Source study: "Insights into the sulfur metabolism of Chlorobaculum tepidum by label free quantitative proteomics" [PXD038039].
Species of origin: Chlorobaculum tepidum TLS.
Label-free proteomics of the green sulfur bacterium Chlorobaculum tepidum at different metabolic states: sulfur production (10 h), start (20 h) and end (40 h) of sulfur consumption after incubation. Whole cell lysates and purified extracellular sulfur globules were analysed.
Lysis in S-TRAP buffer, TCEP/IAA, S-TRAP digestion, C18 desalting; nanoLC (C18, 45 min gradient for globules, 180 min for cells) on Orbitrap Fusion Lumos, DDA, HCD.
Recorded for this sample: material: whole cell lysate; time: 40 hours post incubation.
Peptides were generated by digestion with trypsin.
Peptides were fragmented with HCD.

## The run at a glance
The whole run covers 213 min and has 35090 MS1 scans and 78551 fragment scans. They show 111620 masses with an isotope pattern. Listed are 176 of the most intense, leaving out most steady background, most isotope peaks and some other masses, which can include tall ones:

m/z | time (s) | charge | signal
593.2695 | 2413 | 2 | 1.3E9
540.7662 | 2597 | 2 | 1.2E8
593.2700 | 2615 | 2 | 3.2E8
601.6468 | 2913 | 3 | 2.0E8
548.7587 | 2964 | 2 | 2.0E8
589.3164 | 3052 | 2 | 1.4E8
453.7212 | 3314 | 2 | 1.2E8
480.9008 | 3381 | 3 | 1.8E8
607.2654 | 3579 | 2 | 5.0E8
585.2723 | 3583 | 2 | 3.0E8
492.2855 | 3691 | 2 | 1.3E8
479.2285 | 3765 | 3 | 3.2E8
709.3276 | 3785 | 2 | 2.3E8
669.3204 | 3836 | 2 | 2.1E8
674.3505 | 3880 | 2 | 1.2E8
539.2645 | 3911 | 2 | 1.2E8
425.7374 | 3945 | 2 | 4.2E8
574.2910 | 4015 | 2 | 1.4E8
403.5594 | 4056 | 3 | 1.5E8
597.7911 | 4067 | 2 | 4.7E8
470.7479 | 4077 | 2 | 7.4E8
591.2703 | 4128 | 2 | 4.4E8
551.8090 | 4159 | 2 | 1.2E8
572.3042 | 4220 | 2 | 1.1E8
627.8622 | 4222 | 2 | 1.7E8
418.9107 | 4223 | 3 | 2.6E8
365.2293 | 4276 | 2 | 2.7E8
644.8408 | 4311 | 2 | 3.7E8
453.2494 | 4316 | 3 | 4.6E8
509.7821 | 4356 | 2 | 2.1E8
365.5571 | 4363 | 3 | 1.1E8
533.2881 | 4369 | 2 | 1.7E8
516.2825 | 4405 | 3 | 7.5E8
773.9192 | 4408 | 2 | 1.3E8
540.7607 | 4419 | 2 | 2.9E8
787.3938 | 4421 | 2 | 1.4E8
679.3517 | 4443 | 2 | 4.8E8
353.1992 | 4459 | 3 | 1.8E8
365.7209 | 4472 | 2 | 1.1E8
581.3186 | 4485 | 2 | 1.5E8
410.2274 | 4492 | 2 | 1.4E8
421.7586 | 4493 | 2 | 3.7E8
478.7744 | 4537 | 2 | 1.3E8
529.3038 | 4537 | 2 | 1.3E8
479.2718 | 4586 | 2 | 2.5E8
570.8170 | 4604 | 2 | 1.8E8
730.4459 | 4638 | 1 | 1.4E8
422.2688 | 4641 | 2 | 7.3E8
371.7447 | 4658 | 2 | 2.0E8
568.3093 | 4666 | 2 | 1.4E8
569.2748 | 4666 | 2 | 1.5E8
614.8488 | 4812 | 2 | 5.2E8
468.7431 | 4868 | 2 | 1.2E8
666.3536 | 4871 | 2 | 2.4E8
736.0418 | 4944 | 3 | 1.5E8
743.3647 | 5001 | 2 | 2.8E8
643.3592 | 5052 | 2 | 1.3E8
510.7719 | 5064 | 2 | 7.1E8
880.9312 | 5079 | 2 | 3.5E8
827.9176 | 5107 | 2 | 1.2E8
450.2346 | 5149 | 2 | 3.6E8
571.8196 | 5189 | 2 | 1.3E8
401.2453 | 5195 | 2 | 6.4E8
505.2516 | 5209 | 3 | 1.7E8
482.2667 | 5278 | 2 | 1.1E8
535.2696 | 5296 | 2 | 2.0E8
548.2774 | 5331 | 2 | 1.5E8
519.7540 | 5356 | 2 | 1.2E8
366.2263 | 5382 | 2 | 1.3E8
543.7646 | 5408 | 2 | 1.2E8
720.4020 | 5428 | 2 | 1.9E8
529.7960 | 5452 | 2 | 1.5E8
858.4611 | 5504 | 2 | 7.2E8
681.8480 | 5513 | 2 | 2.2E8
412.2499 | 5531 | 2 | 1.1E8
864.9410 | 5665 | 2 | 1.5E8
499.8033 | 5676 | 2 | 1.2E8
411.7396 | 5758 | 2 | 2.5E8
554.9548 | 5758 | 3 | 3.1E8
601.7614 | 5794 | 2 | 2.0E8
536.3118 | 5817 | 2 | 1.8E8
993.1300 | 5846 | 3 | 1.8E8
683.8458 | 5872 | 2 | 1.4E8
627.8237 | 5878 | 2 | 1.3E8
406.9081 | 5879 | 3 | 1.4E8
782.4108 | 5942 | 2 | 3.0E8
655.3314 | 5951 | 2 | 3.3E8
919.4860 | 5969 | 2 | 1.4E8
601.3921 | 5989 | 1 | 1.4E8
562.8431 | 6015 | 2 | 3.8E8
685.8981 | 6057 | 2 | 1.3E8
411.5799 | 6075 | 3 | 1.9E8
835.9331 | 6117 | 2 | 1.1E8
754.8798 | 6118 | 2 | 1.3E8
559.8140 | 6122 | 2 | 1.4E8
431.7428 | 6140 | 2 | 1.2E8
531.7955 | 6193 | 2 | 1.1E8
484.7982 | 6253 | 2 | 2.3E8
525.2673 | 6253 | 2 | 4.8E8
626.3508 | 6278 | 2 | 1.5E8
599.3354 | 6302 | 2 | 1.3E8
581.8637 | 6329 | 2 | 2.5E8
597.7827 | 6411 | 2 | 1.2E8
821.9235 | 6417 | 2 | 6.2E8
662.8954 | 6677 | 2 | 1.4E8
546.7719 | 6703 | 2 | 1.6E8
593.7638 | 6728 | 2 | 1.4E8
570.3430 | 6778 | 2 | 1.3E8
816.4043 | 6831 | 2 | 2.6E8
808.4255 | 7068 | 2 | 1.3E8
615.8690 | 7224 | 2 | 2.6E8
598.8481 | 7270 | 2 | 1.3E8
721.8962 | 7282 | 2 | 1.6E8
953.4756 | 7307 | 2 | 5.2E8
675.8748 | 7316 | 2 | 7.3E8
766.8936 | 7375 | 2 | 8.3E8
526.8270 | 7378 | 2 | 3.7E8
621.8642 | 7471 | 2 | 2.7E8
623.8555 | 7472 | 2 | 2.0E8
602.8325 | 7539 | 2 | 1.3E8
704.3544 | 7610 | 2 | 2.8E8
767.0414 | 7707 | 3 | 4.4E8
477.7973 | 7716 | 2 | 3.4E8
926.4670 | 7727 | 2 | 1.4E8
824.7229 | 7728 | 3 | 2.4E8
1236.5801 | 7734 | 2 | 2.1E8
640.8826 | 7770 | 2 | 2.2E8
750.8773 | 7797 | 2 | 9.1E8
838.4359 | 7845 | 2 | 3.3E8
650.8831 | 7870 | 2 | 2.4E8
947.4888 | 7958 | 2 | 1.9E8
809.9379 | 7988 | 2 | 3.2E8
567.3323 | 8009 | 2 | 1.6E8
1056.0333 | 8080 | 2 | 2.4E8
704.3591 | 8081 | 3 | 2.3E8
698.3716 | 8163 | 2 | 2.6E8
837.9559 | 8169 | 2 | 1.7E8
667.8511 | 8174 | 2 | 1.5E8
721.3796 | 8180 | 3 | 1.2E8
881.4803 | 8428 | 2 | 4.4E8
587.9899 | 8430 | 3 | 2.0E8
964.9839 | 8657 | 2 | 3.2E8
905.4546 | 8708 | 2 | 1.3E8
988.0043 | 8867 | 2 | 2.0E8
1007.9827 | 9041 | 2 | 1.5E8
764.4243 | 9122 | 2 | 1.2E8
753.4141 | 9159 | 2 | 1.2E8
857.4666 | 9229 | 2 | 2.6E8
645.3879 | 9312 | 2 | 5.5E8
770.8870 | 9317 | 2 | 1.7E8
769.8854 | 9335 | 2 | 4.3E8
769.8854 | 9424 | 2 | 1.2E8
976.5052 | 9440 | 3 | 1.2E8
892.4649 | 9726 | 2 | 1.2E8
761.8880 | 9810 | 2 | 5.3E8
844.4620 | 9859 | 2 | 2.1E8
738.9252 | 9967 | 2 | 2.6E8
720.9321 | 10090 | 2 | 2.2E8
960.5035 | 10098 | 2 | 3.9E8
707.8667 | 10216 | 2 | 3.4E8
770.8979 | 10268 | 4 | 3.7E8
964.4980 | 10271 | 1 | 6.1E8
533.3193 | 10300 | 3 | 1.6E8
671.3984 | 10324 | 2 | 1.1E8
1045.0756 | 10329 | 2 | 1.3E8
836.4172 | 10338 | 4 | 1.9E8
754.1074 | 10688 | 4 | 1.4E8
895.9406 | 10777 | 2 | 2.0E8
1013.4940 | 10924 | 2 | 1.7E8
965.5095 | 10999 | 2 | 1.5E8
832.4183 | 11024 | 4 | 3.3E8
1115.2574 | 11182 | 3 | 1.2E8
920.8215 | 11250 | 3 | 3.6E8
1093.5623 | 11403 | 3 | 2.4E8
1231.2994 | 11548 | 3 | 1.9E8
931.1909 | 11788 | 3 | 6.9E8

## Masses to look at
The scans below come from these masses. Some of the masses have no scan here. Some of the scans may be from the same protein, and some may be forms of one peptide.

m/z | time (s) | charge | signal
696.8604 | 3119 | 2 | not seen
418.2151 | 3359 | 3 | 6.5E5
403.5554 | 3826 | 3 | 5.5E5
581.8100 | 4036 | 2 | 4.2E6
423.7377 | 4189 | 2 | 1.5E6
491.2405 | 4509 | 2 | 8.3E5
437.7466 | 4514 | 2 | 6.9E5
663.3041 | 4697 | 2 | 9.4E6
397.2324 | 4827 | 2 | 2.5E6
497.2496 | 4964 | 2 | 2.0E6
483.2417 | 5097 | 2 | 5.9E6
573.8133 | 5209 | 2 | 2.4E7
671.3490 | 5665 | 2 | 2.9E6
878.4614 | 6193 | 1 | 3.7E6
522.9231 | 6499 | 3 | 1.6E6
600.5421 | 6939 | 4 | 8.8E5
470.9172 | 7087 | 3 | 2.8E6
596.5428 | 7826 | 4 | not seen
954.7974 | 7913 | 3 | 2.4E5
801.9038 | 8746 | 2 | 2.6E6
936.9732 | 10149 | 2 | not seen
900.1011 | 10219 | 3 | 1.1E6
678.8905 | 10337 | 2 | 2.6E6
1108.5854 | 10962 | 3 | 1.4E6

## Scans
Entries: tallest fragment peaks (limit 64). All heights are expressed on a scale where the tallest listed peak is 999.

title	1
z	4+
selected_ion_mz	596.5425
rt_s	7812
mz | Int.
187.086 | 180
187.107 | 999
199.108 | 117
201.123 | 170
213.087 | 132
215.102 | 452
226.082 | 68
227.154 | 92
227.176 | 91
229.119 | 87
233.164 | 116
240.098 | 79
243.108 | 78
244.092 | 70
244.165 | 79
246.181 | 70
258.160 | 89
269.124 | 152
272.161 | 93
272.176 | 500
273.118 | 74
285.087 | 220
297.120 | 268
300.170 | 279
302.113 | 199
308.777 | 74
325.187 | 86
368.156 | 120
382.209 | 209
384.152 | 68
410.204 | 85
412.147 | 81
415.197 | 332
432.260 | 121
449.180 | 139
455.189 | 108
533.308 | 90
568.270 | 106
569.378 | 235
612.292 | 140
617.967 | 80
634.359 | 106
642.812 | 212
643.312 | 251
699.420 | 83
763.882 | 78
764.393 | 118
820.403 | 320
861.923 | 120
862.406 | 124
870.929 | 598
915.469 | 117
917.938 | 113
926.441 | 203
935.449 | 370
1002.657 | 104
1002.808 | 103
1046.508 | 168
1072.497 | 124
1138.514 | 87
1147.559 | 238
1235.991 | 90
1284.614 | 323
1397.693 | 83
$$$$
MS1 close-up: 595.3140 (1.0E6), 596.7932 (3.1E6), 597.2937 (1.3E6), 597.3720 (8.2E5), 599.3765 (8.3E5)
Proposed peptides:
1) LWDVETGNAIHTMSGHTTWVK - very high
From: WD-repeat family protein (CT1986, Q8KB12)
Ion assignments: 187.107 = int DV-CO; 201.123 = int VE-CO; 215.102 = int DV; 229.119 = int VE; 243.108 = int GNA; 246.181 = y2+; 272.176 = a2+; 273.118 = int TGN; 300.170 = b2+; 302.113 = int WD; 415.197 = b3+; 432.260 = y3+; 533.308 = y4+; 568.270 = y20++++; 634.359 = y5+; 642.812 = y11++; 643.312 = b5+; 820.403 = y15++; 861.923 = y16-H2O++; 862.406 = y16-NH3++; 870.929 = y16++; 915.469 = y8+; 926.441 = y17-H2O++; 935.449 = y17++; 1046.508 = y9+; 1147.559 = y10+; 1284.614 = y11+; 1397.693 = y12+

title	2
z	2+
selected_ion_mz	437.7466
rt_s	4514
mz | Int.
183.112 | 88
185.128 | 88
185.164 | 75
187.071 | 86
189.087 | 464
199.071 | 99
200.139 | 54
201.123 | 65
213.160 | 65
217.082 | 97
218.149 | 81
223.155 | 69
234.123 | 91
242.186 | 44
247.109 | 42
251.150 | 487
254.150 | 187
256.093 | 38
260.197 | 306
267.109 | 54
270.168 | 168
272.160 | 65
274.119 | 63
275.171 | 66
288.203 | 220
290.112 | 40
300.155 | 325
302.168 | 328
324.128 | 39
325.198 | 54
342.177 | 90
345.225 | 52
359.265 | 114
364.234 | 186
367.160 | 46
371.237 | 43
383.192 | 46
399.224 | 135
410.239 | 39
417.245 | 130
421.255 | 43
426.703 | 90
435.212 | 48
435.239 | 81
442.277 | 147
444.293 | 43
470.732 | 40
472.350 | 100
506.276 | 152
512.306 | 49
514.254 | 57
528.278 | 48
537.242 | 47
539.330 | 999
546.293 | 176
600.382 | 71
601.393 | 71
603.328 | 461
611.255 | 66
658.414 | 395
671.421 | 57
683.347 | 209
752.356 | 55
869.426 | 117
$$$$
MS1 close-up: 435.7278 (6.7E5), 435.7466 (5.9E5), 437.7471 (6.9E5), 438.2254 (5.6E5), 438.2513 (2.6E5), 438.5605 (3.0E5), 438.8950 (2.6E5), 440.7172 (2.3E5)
Proposed peptides:
1) DTGELVLK - very high
From: UvrABC system protein A (uvrA2, Q8KF05)
Ion assignments: 189.087 = a2+; 199.071 = b2-H2O+; 217.082 = b2+; 242.186 = y2-H2O+; 256.093 = b3-H2O+; 260.197 = y2+; 359.265 = y3+; 472.350 = y4+; 601.393 = y5+; 658.414 = y6+
Likely also present: TALSAWHEAAGAK [z=3] - 218.149 = y2+; 275.171 = y3+; 417.245 = y5+; 683.347 = y7+; 869.426 = y8+

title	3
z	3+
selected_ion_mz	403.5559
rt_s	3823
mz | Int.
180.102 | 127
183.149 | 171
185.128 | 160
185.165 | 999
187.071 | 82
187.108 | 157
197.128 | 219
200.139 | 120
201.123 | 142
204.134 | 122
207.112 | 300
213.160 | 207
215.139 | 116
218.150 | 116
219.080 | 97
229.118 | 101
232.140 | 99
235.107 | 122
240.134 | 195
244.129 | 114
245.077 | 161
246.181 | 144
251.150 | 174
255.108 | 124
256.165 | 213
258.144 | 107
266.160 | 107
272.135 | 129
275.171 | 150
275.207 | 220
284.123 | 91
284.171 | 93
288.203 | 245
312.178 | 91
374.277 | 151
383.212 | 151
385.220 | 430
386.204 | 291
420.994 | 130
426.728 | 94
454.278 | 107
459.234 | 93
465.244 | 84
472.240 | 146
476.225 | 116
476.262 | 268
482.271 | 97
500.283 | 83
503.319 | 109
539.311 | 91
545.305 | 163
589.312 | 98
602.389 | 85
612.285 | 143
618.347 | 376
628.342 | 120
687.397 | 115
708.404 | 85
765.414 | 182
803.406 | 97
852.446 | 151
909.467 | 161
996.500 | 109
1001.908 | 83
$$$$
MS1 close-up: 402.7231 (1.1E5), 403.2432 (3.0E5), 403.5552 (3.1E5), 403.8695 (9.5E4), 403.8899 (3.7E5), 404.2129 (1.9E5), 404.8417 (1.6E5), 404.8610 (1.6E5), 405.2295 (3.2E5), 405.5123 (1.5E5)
Proposed peptides:
1) LVSGSFDEKVK - very high
From: WD-repeat family protein (CT1986, Q8KB12)
Ion assignments: 185.165 = a2+; 213.160 = b2+; 244.129 = int VSG; 246.181 = y2+; 374.277 = y3+; 383.212 = y6++; 426.728 = y7++; 472.240 = int DEKV; 503.319 = y4+; 618.347 = y5+; 765.414 = y6+; 852.446 = y7+; 909.467 = y8+; 996.500 = y9+

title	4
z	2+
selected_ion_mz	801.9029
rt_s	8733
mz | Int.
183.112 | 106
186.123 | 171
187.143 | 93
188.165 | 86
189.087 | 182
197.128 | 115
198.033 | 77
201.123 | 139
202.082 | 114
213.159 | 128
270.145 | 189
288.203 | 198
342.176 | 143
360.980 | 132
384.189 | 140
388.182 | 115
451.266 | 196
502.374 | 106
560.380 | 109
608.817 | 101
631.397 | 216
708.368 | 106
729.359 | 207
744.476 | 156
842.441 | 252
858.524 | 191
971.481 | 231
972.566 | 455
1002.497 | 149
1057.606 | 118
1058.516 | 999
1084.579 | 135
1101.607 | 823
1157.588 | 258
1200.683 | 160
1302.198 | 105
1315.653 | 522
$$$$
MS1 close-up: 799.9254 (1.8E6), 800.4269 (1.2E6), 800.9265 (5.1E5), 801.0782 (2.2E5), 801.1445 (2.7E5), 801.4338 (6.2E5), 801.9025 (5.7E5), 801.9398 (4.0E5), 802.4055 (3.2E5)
Proposed peptides:
1) STVGTVSEIYDYLR - very high
From: UvrABC system protein A (uvrA2, Q8KF05)
Ion assignments: 189.087 = b2+; 270.145 = b3-H2O+; 288.203 = y2+; 451.266 = y3+; 729.359 = y5+; 842.441 = y6+; 971.481 = y7+; 1058.516 = y8+; 1157.588 = y9+; 1315.653 = y11+
Likely also present: LSSNVENNLMLVIR [z=2] - 201.123 = b2+; 631.397 = y5+; 744.476 = y6+; 858.524 = y7+; 972.566 = y8+; 1101.607 = y9+; 1200.683 = y10+

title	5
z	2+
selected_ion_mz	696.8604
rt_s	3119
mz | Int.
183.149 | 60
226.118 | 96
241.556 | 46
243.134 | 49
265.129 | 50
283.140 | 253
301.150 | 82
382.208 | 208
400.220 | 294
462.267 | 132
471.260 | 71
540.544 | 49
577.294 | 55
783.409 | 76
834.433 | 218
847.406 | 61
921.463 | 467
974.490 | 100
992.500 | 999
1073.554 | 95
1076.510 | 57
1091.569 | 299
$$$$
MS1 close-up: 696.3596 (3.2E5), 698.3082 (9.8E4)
Proposed peptides:
1) GDKVASGSIDSTVR as its M+1 isotope - high
From: WD-repeat family protein (CT1986, Q8KB12)
Ion assignments: 283.140 = b3-H2O+; 301.150 = b3+; 382.208 = b4-H2O+; 400.220 = b4+; 462.267 = y4+; 471.260 = b5+; 577.294 = y5+; 834.433 = y8+; 921.463 = y9+; 974.490 = y10-H2O+; 992.500 = y10+; 1073.554 = y11-H2O+; 1091.569 = y11+

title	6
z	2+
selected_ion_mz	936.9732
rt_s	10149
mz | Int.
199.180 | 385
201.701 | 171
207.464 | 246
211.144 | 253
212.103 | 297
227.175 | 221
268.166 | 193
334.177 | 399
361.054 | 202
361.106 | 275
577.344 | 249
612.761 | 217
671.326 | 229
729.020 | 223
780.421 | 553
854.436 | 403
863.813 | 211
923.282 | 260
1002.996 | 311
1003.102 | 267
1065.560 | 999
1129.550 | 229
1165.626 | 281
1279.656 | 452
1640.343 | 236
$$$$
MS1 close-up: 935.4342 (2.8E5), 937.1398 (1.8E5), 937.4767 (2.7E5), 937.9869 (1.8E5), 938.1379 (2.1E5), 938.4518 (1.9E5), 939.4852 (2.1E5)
Proposed peptides:
1) LGYLM[Oxidation]DVGLDYLTLDR - high
From: UvrABC system protein A (uvrA2, Q8KF05)
Ion assignments: 334.177 = b3+; 780.421 = y6+; 1065.560 = y9+; 1279.656 = y11+

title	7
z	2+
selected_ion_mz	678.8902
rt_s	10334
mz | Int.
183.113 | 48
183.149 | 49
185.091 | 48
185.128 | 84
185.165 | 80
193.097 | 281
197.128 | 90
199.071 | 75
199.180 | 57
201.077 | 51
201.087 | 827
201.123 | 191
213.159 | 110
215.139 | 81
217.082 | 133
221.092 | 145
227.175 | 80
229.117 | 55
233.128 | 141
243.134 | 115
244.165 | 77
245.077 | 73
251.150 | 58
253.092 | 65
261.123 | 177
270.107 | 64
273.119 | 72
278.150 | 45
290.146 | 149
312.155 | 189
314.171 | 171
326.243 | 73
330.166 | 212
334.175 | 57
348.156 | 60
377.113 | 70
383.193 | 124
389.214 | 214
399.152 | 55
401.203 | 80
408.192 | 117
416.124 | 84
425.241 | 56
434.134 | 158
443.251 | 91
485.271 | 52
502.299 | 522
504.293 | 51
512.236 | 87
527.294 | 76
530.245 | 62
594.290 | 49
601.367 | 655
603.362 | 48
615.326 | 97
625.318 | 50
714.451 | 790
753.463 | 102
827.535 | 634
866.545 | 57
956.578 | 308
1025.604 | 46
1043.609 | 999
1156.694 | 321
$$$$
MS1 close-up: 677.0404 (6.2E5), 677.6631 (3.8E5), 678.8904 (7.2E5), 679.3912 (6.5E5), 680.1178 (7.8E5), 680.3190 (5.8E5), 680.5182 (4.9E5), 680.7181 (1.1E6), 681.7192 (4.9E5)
Proposed peptides:
1) AELSELLVLVDR - very high
From: UvrABC system protein A (uvrA2, Q8KF05)
Ion assignments: 183.113 = int LS-H2O; 185.165 = int LV-CO; 199.071 = int SE-H2O; 199.180 = int LL-CO; 201.087 = b2+; 201.123 = int LS; 213.159 = int LV; 215.139 = int EL-CO; 217.082 = int SE; 227.175 = int LL; 243.134 = int EL; 273.119 = y2-NH3+; 290.146 = y2+; 312.155 = int ELS-H2O; 314.171 = b3+; 326.243 = int LLV; 330.166 = int ELS; 383.193 = b4-H2O+; 389.214 = y3+; 401.203 = b4+; 443.251 = int LSEL; 485.271 = y4-NH3+; 502.299 = y4+; 512.236 = b5-H2O+; 530.245 = b5+; 601.367 = y5+; 625.318 = b6-H2O+; 714.451 = y6+; 827.535 = y7+; 956.578 = y8+; 1025.604 = y9-H2O+; 1043.609 = y9+; 1156.694 = y10+

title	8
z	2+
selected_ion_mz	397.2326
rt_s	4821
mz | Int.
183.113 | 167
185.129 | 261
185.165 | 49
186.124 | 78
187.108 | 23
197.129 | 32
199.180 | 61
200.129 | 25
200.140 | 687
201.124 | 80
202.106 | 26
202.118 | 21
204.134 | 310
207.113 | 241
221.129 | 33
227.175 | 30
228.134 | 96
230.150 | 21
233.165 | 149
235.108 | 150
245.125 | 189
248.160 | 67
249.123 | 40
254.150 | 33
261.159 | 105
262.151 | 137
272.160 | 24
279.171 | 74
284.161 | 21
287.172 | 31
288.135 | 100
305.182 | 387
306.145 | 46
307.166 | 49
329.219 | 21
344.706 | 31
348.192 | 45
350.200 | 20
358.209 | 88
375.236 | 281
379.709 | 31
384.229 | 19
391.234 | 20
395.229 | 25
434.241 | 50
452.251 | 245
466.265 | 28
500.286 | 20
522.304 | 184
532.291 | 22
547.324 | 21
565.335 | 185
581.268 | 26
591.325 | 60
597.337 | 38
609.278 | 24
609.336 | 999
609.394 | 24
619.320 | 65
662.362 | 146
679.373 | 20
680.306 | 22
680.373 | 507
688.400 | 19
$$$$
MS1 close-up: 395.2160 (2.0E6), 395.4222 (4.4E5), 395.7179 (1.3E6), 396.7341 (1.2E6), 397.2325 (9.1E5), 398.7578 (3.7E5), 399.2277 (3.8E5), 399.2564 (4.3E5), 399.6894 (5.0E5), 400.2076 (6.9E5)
Proposed peptides:
1) LASFISR - very high
From: UvrABC system protein A (uvrA2, Q8KF05)
Ion assignments: 183.113 = int IS-H2O; 185.129 = b2+; 201.124 = int IS; 207.113 = int SF-CO; 233.165 = int FI-CO; 235.108 = int SF; 245.125 = y2-NH3+; 254.150 = b3-H2O+; 261.159 = int FI; 262.151 = y2+; 272.160 = b3+; 288.135 = int ASF-H2O; 306.145 = int ASF; 348.192 = int SFI; 358.209 = y3-NH3+; 375.236 = y3+; 522.304 = y4+; 591.325 = y5-H2O+; 609.336 = y5+; 662.362 = y6-H2O+; 680.373 = y6+

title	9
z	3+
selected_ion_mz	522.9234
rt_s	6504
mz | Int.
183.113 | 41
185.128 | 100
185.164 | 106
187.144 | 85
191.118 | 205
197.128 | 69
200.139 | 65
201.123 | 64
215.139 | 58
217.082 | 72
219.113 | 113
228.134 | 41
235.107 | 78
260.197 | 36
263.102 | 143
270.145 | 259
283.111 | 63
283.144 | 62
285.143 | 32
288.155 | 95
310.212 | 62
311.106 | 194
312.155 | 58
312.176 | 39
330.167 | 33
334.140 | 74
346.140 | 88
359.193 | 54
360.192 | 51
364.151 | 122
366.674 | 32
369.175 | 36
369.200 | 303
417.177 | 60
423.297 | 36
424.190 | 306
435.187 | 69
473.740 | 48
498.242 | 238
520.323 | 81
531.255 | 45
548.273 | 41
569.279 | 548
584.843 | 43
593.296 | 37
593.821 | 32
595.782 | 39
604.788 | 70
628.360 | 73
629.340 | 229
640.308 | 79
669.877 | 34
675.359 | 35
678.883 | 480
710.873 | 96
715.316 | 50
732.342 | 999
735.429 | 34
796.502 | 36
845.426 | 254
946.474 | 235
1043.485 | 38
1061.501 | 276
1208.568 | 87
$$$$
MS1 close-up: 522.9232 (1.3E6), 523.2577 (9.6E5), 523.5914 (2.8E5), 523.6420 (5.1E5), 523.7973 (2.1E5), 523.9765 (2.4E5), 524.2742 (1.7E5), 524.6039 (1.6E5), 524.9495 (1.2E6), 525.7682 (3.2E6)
Proposed peptides:
1) SSLAFDTLYAEGHR - very high
From: UvrABC system protein A (uvrA2, Q8KF05)
Ion assignments: 183.113 = int SL-H2O; 185.128 = int LA; 187.144 = int TL-CO; 191.118 = int AF-CO; 197.128 = int TL-H2O; 201.123 = int SL; 215.139 = int TL; 217.082 = int DT; 219.113 = int AF; 235.107 = int YA; 263.102 = int FD; 270.145 = b3-H2O+; 285.143 = y5++; 288.155 = b3+; 312.155 = int DTL-H2O; 312.176 = y2+; 330.167 = int DTL; 334.140 = int AFD; 346.140 = int FDT-H2O; 359.193 = b4+; 364.151 = int FDT; 366.674 = y6++; 369.200 = y3+; 435.187 = int AFDT; 473.740 = y8++; 498.242 = y4+; 531.255 = y9++; 569.279 = y5+; 595.782 = y10-H2O++; 604.788 = y10++; 640.308 = y11++; 715.316 = y6-NH3+; 732.342 = y6+; 845.426 = y7+; 946.474 = y8+; 1043.485 = y9-H2O+; 1061.501 = y9+; 1208.568 = y10+

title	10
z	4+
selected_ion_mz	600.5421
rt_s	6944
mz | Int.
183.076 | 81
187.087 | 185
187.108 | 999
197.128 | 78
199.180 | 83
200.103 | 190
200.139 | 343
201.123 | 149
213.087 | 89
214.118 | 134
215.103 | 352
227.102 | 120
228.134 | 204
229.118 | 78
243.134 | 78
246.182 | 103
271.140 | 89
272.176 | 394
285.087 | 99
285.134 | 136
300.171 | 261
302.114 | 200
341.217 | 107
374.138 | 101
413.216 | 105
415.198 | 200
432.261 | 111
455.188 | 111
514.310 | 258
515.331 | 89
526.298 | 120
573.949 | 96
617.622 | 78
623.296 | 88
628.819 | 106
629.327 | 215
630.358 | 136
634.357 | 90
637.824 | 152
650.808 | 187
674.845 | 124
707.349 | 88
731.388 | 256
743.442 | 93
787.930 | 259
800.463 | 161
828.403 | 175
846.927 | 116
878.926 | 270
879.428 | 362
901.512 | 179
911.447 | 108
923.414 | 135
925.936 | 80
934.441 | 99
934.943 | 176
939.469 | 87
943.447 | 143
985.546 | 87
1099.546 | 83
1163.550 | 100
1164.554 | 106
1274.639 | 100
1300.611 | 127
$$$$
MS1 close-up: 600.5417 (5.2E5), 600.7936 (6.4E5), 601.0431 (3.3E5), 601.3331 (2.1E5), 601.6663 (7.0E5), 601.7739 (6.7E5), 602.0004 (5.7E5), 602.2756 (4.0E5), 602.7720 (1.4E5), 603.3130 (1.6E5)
Against scan 1, this peptide measures about 16.00 Da heavier. The peaks in common include that scan's b2+, b3+, y2+, y3+ and y5+. Moved by the same mass, divided by the ion's charge: that scan's y10+ to 1163.550, y11+ to 1300.611, y11++ to 650.808, y15++ to 828.403, y16++ to 878.926.
Proposed peptides:
1) LWDVETGNAIHTM[Oxidation]SGHTTWVK - very high
From: WD-repeat family protein (CT1986, Q8KB12)
Ion assignments: 246.182 = y2+; 272.176 = a2+; 300.171 = b2+; 415.198 = b3+; 432.261 = y3+; 634.357 = y5+; 650.808 = y11++; 707.349 = y12++; 828.403 = y15++; 846.927 = y16-CH4SO++; 878.926 = y16++; 879.428 = y16++ isotope; 911.447 = y17-CH4SO++; 934.441 = y17-H2O++; 934.943 = y17-NH3++; 943.447 = y17++; 1099.546 = b10+; 1163.550 = y10+; 1164.554 = y10+ isotope; 1300.611 = y11+

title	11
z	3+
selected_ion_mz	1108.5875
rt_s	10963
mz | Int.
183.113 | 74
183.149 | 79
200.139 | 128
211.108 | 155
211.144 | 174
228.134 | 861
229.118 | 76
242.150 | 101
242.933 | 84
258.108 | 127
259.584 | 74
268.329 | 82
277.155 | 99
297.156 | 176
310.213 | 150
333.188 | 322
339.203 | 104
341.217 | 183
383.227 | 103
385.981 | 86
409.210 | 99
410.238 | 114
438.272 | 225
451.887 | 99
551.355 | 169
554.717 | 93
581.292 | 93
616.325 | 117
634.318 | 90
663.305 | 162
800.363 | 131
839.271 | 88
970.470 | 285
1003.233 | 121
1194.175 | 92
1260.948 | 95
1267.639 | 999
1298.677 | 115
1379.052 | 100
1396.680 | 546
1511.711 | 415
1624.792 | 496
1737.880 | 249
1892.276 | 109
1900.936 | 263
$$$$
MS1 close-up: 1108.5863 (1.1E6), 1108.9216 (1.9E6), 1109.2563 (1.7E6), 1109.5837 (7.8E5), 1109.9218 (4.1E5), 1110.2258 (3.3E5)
Proposed peptides:
1) INLSTSLGSPLVGAIYILDEPSIGLHQSDSAR - high
From: UvrABC system protein A (uvrA2, Q8KF05)
Ion assignments: 183.149 = int PL-CO; 200.139 = a2+; 211.108 = b2-NH3+; 211.144 = int PL; 228.134 = b2+; 229.118 = int LD; 242.150 = int GAI; 277.155 = int IY; 310.213 = int PLV; 333.188 = y3+; 341.217 = b3+; 410.238 = b4-H2O+; 438.272 = int PLVGA; 551.355 = int PLVGAI; 616.325 = b6+; 634.318 = y12++; 663.305 = y6+; 800.363 = y7+; 970.470 = y9+; 1267.639 = y12+; 1396.680 = y13+; 1511.711 = y14+; 1624.792 = y15+; 1737.880 = y16+; 1900.936 = y17+

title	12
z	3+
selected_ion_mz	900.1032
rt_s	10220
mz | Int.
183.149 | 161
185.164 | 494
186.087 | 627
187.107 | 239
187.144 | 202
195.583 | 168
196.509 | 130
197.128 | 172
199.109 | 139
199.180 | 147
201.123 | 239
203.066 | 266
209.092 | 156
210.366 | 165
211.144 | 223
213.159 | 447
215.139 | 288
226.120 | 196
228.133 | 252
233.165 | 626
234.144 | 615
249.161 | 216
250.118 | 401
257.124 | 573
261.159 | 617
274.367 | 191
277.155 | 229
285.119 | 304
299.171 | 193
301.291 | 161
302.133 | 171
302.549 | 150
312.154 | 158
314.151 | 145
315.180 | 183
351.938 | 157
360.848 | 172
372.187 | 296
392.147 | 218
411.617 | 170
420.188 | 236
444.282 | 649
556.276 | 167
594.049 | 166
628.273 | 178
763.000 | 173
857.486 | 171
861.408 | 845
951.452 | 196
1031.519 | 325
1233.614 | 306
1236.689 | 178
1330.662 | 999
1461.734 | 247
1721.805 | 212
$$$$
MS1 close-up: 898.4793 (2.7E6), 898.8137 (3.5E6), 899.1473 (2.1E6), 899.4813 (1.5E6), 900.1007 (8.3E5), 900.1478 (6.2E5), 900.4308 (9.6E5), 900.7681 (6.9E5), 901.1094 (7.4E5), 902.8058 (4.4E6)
Proposed peptides:
1) SDVSNTLFIFDEPTTGLHFDDISK - high
From: UvrABC system protein A (uvrA2, Q8KF05)
Ion assignments: 203.066 = b2+; 234.144 = y2+; 302.133 = b3+; 392.147 = int FDE; 861.408 = y7+; 1031.519 = y9+; 1233.614 = y11+; 1330.662 = y12+; 1721.805 = y15+

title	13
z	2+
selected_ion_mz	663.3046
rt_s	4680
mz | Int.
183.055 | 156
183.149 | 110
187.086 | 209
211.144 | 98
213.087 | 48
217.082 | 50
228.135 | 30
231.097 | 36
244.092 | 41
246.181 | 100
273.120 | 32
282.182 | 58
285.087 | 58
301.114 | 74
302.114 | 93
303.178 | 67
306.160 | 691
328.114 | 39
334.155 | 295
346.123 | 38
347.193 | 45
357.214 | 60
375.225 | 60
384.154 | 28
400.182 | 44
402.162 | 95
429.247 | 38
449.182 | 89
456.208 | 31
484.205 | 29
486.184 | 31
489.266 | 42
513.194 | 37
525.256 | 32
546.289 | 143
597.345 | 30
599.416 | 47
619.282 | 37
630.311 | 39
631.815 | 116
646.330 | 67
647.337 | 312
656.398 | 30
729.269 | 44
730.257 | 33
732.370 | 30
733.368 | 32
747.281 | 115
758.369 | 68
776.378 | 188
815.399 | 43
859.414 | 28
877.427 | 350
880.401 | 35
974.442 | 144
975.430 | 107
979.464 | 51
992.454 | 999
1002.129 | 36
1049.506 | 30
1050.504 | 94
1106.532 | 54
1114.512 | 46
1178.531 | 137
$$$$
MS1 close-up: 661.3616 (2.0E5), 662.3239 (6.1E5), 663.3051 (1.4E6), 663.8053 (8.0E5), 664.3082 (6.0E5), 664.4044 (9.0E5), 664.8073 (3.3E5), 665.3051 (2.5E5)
Proposed peptides:
1) FWDTETGNEVK - very high
From: WD-repeat family protein (CT1986, Q8KB12)
Ion assignments: 213.087 = int TE-H2O; 217.082 = int DT; 231.097 = int TE; 244.092 = int NE; 246.181 = y2+; 273.120 = int TGN; 301.114 = int GNE; 302.114 = int WD; 306.160 = a2+; 328.114 = int DTE-H2O; 334.155 = b2+; 346.123 = int DTE; 357.214 = y3-H2O+; 375.225 = y3+; 400.182 = int GNEV; 402.162 = int ETGN; 449.182 = b3+; 489.266 = y4+; 546.289 = y5+; 630.311 = y6-NH3+; 647.337 = y6+; 758.369 = y7-H2O+; 776.378 = y7+; 859.414 = y8-H2O+; 877.427 = y8+; 974.442 = y9-H2O+; 975.430 = y9-NH3+; 992.454 = y9+; 1178.531 = y10+

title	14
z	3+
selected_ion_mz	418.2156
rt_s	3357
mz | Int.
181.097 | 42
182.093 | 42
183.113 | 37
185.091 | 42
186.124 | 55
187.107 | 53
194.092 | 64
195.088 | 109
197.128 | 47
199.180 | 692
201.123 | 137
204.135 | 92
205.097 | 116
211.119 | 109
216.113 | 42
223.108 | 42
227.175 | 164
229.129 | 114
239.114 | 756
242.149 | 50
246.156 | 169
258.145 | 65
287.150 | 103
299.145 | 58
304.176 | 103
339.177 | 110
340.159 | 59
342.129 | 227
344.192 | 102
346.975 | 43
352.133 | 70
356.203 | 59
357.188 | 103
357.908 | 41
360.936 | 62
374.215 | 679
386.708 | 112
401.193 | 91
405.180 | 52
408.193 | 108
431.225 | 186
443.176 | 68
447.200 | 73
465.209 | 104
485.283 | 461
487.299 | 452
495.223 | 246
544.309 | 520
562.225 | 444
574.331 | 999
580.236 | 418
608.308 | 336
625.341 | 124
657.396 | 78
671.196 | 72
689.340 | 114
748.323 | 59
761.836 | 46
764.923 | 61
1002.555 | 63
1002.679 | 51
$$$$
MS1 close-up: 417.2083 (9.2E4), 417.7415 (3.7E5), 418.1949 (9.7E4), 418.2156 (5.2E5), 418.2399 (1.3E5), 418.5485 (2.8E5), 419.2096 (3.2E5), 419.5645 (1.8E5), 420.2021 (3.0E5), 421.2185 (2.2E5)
Proposed peptides:
1) HTPEDVSLQAR - very high
From: UvrABC system protein A (uvrA2, Q8KF05)
Ion assignments: 183.113 = int SL-H2O; 187.107 = int VS; 201.123 = int SL; 211.119 = a2+; 229.129 = y2-NH3+; 239.114 = b2+; 242.149 = int LQ; 246.156 = y2+; 340.159 = b6++; 342.129 = int PED; 356.203 = y3-H2O+; 357.188 = y3-NH3+; 374.215 = y3+; 443.176 = int TPED; 447.200 = b4-H2O+; 465.209 = b4+; 487.299 = y4+; 562.225 = b5-H2O+; 574.331 = y5+; 580.236 = b5+; 748.323 = b7-H2O+

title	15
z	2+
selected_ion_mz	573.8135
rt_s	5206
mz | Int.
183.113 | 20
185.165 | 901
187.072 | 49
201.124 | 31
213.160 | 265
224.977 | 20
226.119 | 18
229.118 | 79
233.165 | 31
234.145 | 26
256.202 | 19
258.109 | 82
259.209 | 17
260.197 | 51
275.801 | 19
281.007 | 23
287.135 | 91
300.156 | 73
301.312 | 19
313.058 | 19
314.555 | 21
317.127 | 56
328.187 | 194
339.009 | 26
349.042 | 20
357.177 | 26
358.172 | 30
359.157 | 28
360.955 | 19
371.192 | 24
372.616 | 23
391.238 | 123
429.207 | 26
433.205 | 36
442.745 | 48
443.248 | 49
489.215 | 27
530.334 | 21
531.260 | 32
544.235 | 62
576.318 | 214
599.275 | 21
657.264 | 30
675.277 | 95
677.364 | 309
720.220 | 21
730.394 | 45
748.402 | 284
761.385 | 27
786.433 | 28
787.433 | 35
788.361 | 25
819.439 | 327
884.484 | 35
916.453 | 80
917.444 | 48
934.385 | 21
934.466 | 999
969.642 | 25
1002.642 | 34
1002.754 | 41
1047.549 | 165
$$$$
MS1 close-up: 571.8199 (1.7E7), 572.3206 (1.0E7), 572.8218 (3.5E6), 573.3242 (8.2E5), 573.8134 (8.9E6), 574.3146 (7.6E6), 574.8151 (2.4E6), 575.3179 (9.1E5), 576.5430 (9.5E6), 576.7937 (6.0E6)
Proposed peptides:
1) VLDAATGQMLK - very high
From: WD-repeat family protein (CT1986, Q8KB12)
Ion assignments: 185.165 = a2+; 187.072 = int DA; 201.124 = int LD-CO; 213.160 = b2+; 229.118 = int LD; 258.109 = int DAA; 260.197 = y2+; 287.135 = int TGQ; 300.156 = int LDA; 317.127 = int GQM; 328.187 = b3+; 358.172 = int ATGQ; 359.157 = int DAAT; 371.192 = int LDAA; 391.238 = y3+; 576.318 = y5+; 677.364 = y6+; 730.394 = y7-H2O+; 748.402 = y7+; 819.439 = y8+; 916.453 = y9-H2O+; 917.444 = y9-NH3+; 934.466 = y9+; 1047.549 = y10+

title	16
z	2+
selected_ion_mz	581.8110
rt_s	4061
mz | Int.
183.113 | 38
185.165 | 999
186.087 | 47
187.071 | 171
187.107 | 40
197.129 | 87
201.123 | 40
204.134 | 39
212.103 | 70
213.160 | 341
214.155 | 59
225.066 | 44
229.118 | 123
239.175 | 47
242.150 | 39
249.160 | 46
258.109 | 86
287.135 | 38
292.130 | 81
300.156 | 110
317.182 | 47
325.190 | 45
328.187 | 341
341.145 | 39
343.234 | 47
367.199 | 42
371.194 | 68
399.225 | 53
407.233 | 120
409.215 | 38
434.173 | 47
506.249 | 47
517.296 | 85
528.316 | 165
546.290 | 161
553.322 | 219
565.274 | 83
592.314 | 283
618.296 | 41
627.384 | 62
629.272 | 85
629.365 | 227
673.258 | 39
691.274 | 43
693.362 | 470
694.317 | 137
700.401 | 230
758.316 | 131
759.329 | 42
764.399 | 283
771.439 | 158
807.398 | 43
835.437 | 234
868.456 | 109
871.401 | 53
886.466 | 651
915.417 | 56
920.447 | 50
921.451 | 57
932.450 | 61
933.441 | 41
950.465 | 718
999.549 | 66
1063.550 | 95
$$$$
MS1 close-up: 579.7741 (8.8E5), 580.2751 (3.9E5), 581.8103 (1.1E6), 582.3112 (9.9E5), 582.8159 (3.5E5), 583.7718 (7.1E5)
Compared with scan 15, the neutral mass is about 16.00 Da heavier. Recurring here: that scan's b2+ and b3+. Moved by the same mass: that scan's y3+ to 407.233, y5+ to 592.314, y6+ to 693.362, y7+ to 764.399, y8+ to 835.437.
Proposed peptides:
1) VLDAATGQM[Oxidation]LK - very high
From: WD-repeat family protein (CT1986, Q8KB12)
Ion assignments: 185.165 = a2+; 186.087 = int GQ; 187.071 = int DA; 201.123 = int LD-CO; 213.160 = b2+; 229.118 = int LD; 258.109 = int DAA; 287.135 = int TGQ; 300.156 = int LDA; 328.187 = b3+; 343.234 = y3-CH4SO+; 371.194 = int LDAA; 399.225 = b4+; 407.233 = y3+; 409.215 = y8-H2O++; 434.173 = int TGQM[Oxidation]; 528.316 = y5-CH4SO+; 592.314 = y5+; 629.365 = y6-CH4SO+; 693.362 = y6+; 700.401 = y7-CH4SO+; 764.399 = y7+; 771.439 = y8-CH4SO+; 835.437 = y8+; 886.466 = y9-CH4SO+; 932.450 = y9-H2O+; 933.441 = y9-NH3+; 950.465 = y9+; 999.549 = y10-CH4SO+; 1063.550 = y10+

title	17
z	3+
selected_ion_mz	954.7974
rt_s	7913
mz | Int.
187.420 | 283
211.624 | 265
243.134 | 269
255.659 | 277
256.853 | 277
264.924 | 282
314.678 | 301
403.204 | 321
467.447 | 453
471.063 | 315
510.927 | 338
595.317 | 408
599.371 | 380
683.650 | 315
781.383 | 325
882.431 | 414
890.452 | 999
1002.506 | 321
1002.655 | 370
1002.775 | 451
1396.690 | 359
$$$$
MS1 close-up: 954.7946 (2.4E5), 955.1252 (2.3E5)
Proposed peptides:
1) LGGEVVFHGPPSAM[Oxidation]AGAEGSLTADYLSGR - low
From: UvrABC system protein A (uvrA2, Q8KF05), if the peptide is right
Ion assignments: 595.317 = y5+; 781.383 = y7+; 882.431 = y8+; 1396.690 = y14+

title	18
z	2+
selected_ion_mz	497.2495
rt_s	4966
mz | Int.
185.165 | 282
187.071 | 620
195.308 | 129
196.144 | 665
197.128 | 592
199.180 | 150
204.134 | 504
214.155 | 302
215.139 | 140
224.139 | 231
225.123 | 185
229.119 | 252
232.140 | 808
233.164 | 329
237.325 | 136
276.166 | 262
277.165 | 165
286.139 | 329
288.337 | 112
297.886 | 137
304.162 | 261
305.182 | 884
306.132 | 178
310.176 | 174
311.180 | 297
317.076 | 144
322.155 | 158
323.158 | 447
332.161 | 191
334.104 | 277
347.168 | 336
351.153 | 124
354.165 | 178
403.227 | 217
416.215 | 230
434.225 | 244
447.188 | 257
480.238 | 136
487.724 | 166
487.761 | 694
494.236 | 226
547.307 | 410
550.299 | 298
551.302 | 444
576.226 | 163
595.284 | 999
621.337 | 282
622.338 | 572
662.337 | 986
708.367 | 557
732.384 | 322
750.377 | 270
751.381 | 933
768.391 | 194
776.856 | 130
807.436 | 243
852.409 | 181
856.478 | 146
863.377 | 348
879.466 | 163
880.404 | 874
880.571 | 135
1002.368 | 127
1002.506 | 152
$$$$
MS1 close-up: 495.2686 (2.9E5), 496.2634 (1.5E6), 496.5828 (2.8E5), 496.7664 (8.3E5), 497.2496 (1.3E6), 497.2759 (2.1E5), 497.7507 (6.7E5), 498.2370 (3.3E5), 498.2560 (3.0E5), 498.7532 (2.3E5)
Proposed peptides:
1) IW[Dioxidation]DLETGK - high
From: WD-repeat family protein (CT1986, Q8KB12)
Ion assignments: 204.134 = y2+; 304.162 = a2+; 305.182 = y3+; 323.158 = y6-NH3++; 332.161 = b2+; 416.215 = y4-H2O+; 434.225 = y4+; 447.188 = b3+; 547.307 = y5+; 576.226 = int W[Dioxidation]DLE; 662.337 = y6+; 863.377 = y7-NH3+; 880.404 = y7+

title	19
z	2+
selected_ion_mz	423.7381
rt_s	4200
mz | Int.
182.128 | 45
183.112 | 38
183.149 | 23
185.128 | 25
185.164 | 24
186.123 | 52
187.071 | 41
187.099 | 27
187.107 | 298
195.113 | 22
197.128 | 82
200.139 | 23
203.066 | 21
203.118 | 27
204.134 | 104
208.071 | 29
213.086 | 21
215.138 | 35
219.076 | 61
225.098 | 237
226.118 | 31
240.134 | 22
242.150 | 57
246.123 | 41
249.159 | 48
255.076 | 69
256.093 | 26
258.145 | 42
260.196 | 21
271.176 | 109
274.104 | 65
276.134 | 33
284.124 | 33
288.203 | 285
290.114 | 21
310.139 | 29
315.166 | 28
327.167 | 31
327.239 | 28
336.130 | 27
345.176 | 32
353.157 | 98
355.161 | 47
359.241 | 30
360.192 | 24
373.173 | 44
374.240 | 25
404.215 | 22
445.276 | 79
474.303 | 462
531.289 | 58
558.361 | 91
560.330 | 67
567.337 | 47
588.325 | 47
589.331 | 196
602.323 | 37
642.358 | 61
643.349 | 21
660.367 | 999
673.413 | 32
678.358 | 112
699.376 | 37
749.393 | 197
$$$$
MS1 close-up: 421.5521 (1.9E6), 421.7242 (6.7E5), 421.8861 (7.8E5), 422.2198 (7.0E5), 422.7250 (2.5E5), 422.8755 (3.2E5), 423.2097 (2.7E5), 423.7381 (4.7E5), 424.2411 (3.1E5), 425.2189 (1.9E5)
Proposed peptides:
1) SVADSVLR - very high
From: UvrABC system protein A (uvrA2, Q8KF05)
Ion assignments: 187.071 = int AD; 187.107 = b2+; 203.066 = int DS; 240.134 = b3-H2O+; 256.093 = int ADS-H2O; 258.145 = b3+; 271.176 = y2-NH3+; 274.104 = int ADS; 288.203 = y2+; 345.176 = a4+; 355.161 = b4-H2O+; 373.173 = b4+; 474.303 = y4+; 589.331 = y5+; 642.358 = y6-H2O+; 660.367 = y6+

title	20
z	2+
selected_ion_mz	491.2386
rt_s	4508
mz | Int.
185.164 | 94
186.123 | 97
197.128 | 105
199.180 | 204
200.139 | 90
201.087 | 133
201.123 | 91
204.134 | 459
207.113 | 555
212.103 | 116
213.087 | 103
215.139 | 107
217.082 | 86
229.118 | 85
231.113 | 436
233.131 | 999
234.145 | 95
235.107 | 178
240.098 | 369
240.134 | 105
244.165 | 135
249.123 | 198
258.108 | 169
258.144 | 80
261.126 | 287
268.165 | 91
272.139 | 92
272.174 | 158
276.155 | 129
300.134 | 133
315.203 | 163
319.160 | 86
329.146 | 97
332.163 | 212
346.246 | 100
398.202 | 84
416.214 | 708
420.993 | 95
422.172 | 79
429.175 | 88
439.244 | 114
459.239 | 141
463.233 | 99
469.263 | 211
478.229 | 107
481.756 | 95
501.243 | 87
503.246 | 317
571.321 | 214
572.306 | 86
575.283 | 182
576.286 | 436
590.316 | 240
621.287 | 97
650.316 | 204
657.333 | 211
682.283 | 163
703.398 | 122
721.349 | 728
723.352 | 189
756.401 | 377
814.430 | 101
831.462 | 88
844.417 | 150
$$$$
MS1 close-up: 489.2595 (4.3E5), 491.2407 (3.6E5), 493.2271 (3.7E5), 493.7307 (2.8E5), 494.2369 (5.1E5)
Proposed peptides:
1) M[Oxidation]IAFSPDGK - very high
From: WD-repeat family protein (CT1986, Q8KB12)
Ion assignments: 186.123 = y2-H2O+; 197.128 = b2-CH4SO+; 204.134 = y2+; 233.131 = a2+; 261.126 = b2+; 268.165 = b3-CH4SO+; 319.160 = y3+; 332.163 = b3+; 398.202 = y4-H2O+; 416.214 = y4+; 459.239 = precursor-CH4SO++; 503.246 = y5+; 650.316 = y6+; 721.349 = y7+

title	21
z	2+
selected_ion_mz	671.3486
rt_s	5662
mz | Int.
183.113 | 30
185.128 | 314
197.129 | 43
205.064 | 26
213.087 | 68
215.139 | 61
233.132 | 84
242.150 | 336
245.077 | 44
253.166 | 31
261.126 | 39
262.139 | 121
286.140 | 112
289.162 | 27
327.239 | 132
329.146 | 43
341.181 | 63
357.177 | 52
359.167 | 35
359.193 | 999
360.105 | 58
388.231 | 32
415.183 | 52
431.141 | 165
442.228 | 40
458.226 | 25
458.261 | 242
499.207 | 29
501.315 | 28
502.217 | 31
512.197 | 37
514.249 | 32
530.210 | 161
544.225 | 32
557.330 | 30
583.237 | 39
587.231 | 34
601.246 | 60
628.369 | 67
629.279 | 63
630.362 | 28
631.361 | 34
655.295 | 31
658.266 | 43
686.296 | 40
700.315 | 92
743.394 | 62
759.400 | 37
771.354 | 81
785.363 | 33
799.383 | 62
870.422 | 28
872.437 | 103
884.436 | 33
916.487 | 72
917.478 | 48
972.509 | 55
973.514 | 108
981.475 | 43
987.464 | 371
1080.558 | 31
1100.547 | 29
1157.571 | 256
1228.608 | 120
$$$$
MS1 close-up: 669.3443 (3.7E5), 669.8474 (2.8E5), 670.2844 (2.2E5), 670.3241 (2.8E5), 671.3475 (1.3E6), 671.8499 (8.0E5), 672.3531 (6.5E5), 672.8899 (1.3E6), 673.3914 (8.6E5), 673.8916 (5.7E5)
Proposed peptides:
1) IAGIDEDAVVPDK - very high
From: UvrABC system protein A (uvrA2, Q8KF05)
Ion assignments: 185.128 = b2+; 197.129 = int VP; 213.087 = int PD; 242.150 = b3+; 245.077 = int DE; 262.139 = y2+; 286.140 = int GID; 341.181 = y3-H2O+; 357.177 = int AGID; 359.193 = y3+; 360.105 = int DED; 415.183 = int GIDE; 431.141 = int DEDA; 458.261 = y4+; 557.330 = y5+; 628.369 = y6+; 743.394 = y7+; 785.363 = b8+; 872.437 = y8+; 884.436 = b9+; 987.464 = y9+; 1080.558 = b11+; 1100.547 = y10+; 1157.571 = y11+; 1228.608 = y12+
Likely also present: YGM[Oxidation]GGVEELVNR [z=2] - 289.162 = y2+; 388.231 = y3+; 501.315 = y4+; 630.362 = y5+; 759.400 = y6+; 972.509 = y9+

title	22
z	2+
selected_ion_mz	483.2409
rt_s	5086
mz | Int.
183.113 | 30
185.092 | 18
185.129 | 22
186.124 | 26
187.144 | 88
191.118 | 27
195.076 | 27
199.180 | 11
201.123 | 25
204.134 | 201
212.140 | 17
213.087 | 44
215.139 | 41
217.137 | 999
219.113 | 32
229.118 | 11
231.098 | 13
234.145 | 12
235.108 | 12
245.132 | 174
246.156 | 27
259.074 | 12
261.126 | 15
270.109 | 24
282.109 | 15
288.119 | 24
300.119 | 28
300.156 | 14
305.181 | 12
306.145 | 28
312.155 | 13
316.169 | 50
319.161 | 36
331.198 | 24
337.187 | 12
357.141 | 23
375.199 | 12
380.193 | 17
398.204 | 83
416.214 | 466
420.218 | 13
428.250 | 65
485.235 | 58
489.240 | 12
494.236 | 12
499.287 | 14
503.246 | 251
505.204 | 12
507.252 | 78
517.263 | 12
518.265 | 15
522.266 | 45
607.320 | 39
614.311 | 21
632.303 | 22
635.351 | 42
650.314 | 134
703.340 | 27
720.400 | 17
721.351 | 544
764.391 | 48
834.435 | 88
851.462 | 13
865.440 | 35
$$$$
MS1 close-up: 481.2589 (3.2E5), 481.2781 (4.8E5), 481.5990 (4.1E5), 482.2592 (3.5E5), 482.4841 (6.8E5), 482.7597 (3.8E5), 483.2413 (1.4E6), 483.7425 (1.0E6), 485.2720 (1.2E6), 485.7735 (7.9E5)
Relative to scan 20, this peptide measures about 16.00 Da lighter. The peaks in common include that scan's y2+, y3+, y4+, y5+, y6+ and y7+. Moved by the same mass: that scan's b2+ to 245.132, b3+ to 316.169.
Proposed peptides:
1) MIAFSPDGK - very high
From: WD-repeat family protein (CT1986, Q8KB12)
Ion assignments: 185.092 = int SP; 185.129 = int IA; 186.124 = y2-H2O+; 191.118 = int AF-CO; 204.134 = y2+; 213.087 = int PD; 217.137 = a2+; 219.113 = int AF; 235.108 = int FS; 245.132 = b2+; 270.109 = int PDG; 282.109 = int SPD-H2O; 300.119 = int SPD; 306.145 = int AFS; 316.169 = b3+; 319.161 = y3+; 357.141 = int SPDG; 398.204 = y4-H2O+; 416.214 = y4+; 485.235 = y5-H2O+; 503.246 = y5+; 632.303 = y6-H2O+; 650.314 = y6+; 703.340 = y7-H2O+; 721.351 = y7+; 834.435 = y8+
Likely also present: VTELFEAR [z=2] - 201.123 = b2+; 246.156 = y2+; 375.199 = y3+; 522.266 = y4+; 635.351 = y5+; 764.391 = y6+; 865.440 = y7+

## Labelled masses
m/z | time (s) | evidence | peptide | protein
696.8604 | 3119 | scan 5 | GDKVASGSIDSTVR as its M+1 isotope | WD-repeat family protein (Q8KB12)
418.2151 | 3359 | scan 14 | HTPEDVSLQAR | uvrA2
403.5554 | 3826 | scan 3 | LVSGSFDEKVK | WD-repeat family protein (Q8KB12)
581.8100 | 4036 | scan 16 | VLDAATGQM[Oxidation]LK | WD-repeat family protein (Q8KB12)
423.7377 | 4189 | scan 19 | SVADSVLR | uvrA2
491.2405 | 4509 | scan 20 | M[Oxidation]IAFSPDGK | WD-repeat family protein (Q8KB12)
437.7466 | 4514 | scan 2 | DTGELVLK | uvrA2
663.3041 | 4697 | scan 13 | FWDTETGNEVK | WD-repeat family protein (Q8KB12)
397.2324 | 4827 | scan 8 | LASFISR | uvrA2
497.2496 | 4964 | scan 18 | IW[Dioxidation]DLETGK | WD-repeat family protein (Q8KB12)
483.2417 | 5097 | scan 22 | MIAFSPDGK | WD-repeat family protein (Q8KB12)
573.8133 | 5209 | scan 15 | VLDAATGQMLK | WD-repeat family protein (Q8KB12)
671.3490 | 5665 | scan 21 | IAGIDEDAVVPDK | uvrA2
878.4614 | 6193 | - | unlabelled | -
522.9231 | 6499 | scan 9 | SSLAFDTLYAEGHR | uvrA2
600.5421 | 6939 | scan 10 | LWDVETGNAIHTM[Oxidation]SGHTTWVK | WD-repeat family protein (Q8KB12)
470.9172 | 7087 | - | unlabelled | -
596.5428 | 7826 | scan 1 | LWDVETGNAIHTMSGHTTWVK | WD-repeat family protein (Q8KB12)
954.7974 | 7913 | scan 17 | LGGEVVFHGPPSAM[Oxidation]AGAEGSLTADYLSGR (uncertain) | uvrA2, if the peptide is right
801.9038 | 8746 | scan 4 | STVGTVSEIYDYLR | uvrA2
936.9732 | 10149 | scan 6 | LGYLM[Oxidation]DVGLDYLTLDR | uvrA2
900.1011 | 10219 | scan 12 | SDVSNTLFIFDEPTTGLHFDDISK | uvrA2
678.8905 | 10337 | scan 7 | AELSELLVLVDR | uvrA2
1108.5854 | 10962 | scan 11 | INLSTSLGSPLVGAIYILDEPSIGLHQSDSAR | uvrA2

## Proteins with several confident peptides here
- Scans 1, 3, 5, 10, 13, 15, 16, 18, 20 and 22: 7 peptides of WD-repeat family protein (CT1986, Q8KB12). These scans cover residues 62-93, 101-114, 136-144, 157-167, 199-206 and 241-251 of its 329 residues.
- Scans 2, 4, 6, 7, 8, 9, 11, 12, 14, 19 and 21: 11 peptides of UvrABC system protein A (uvrA2, Q8KF05). These scans cover residues 34-47, 92-105, 118-136, 202-213, 290-302, 442-449, 455-470, 483-514 and 827-857 of its 927 residues. Scan 17 may belong here too.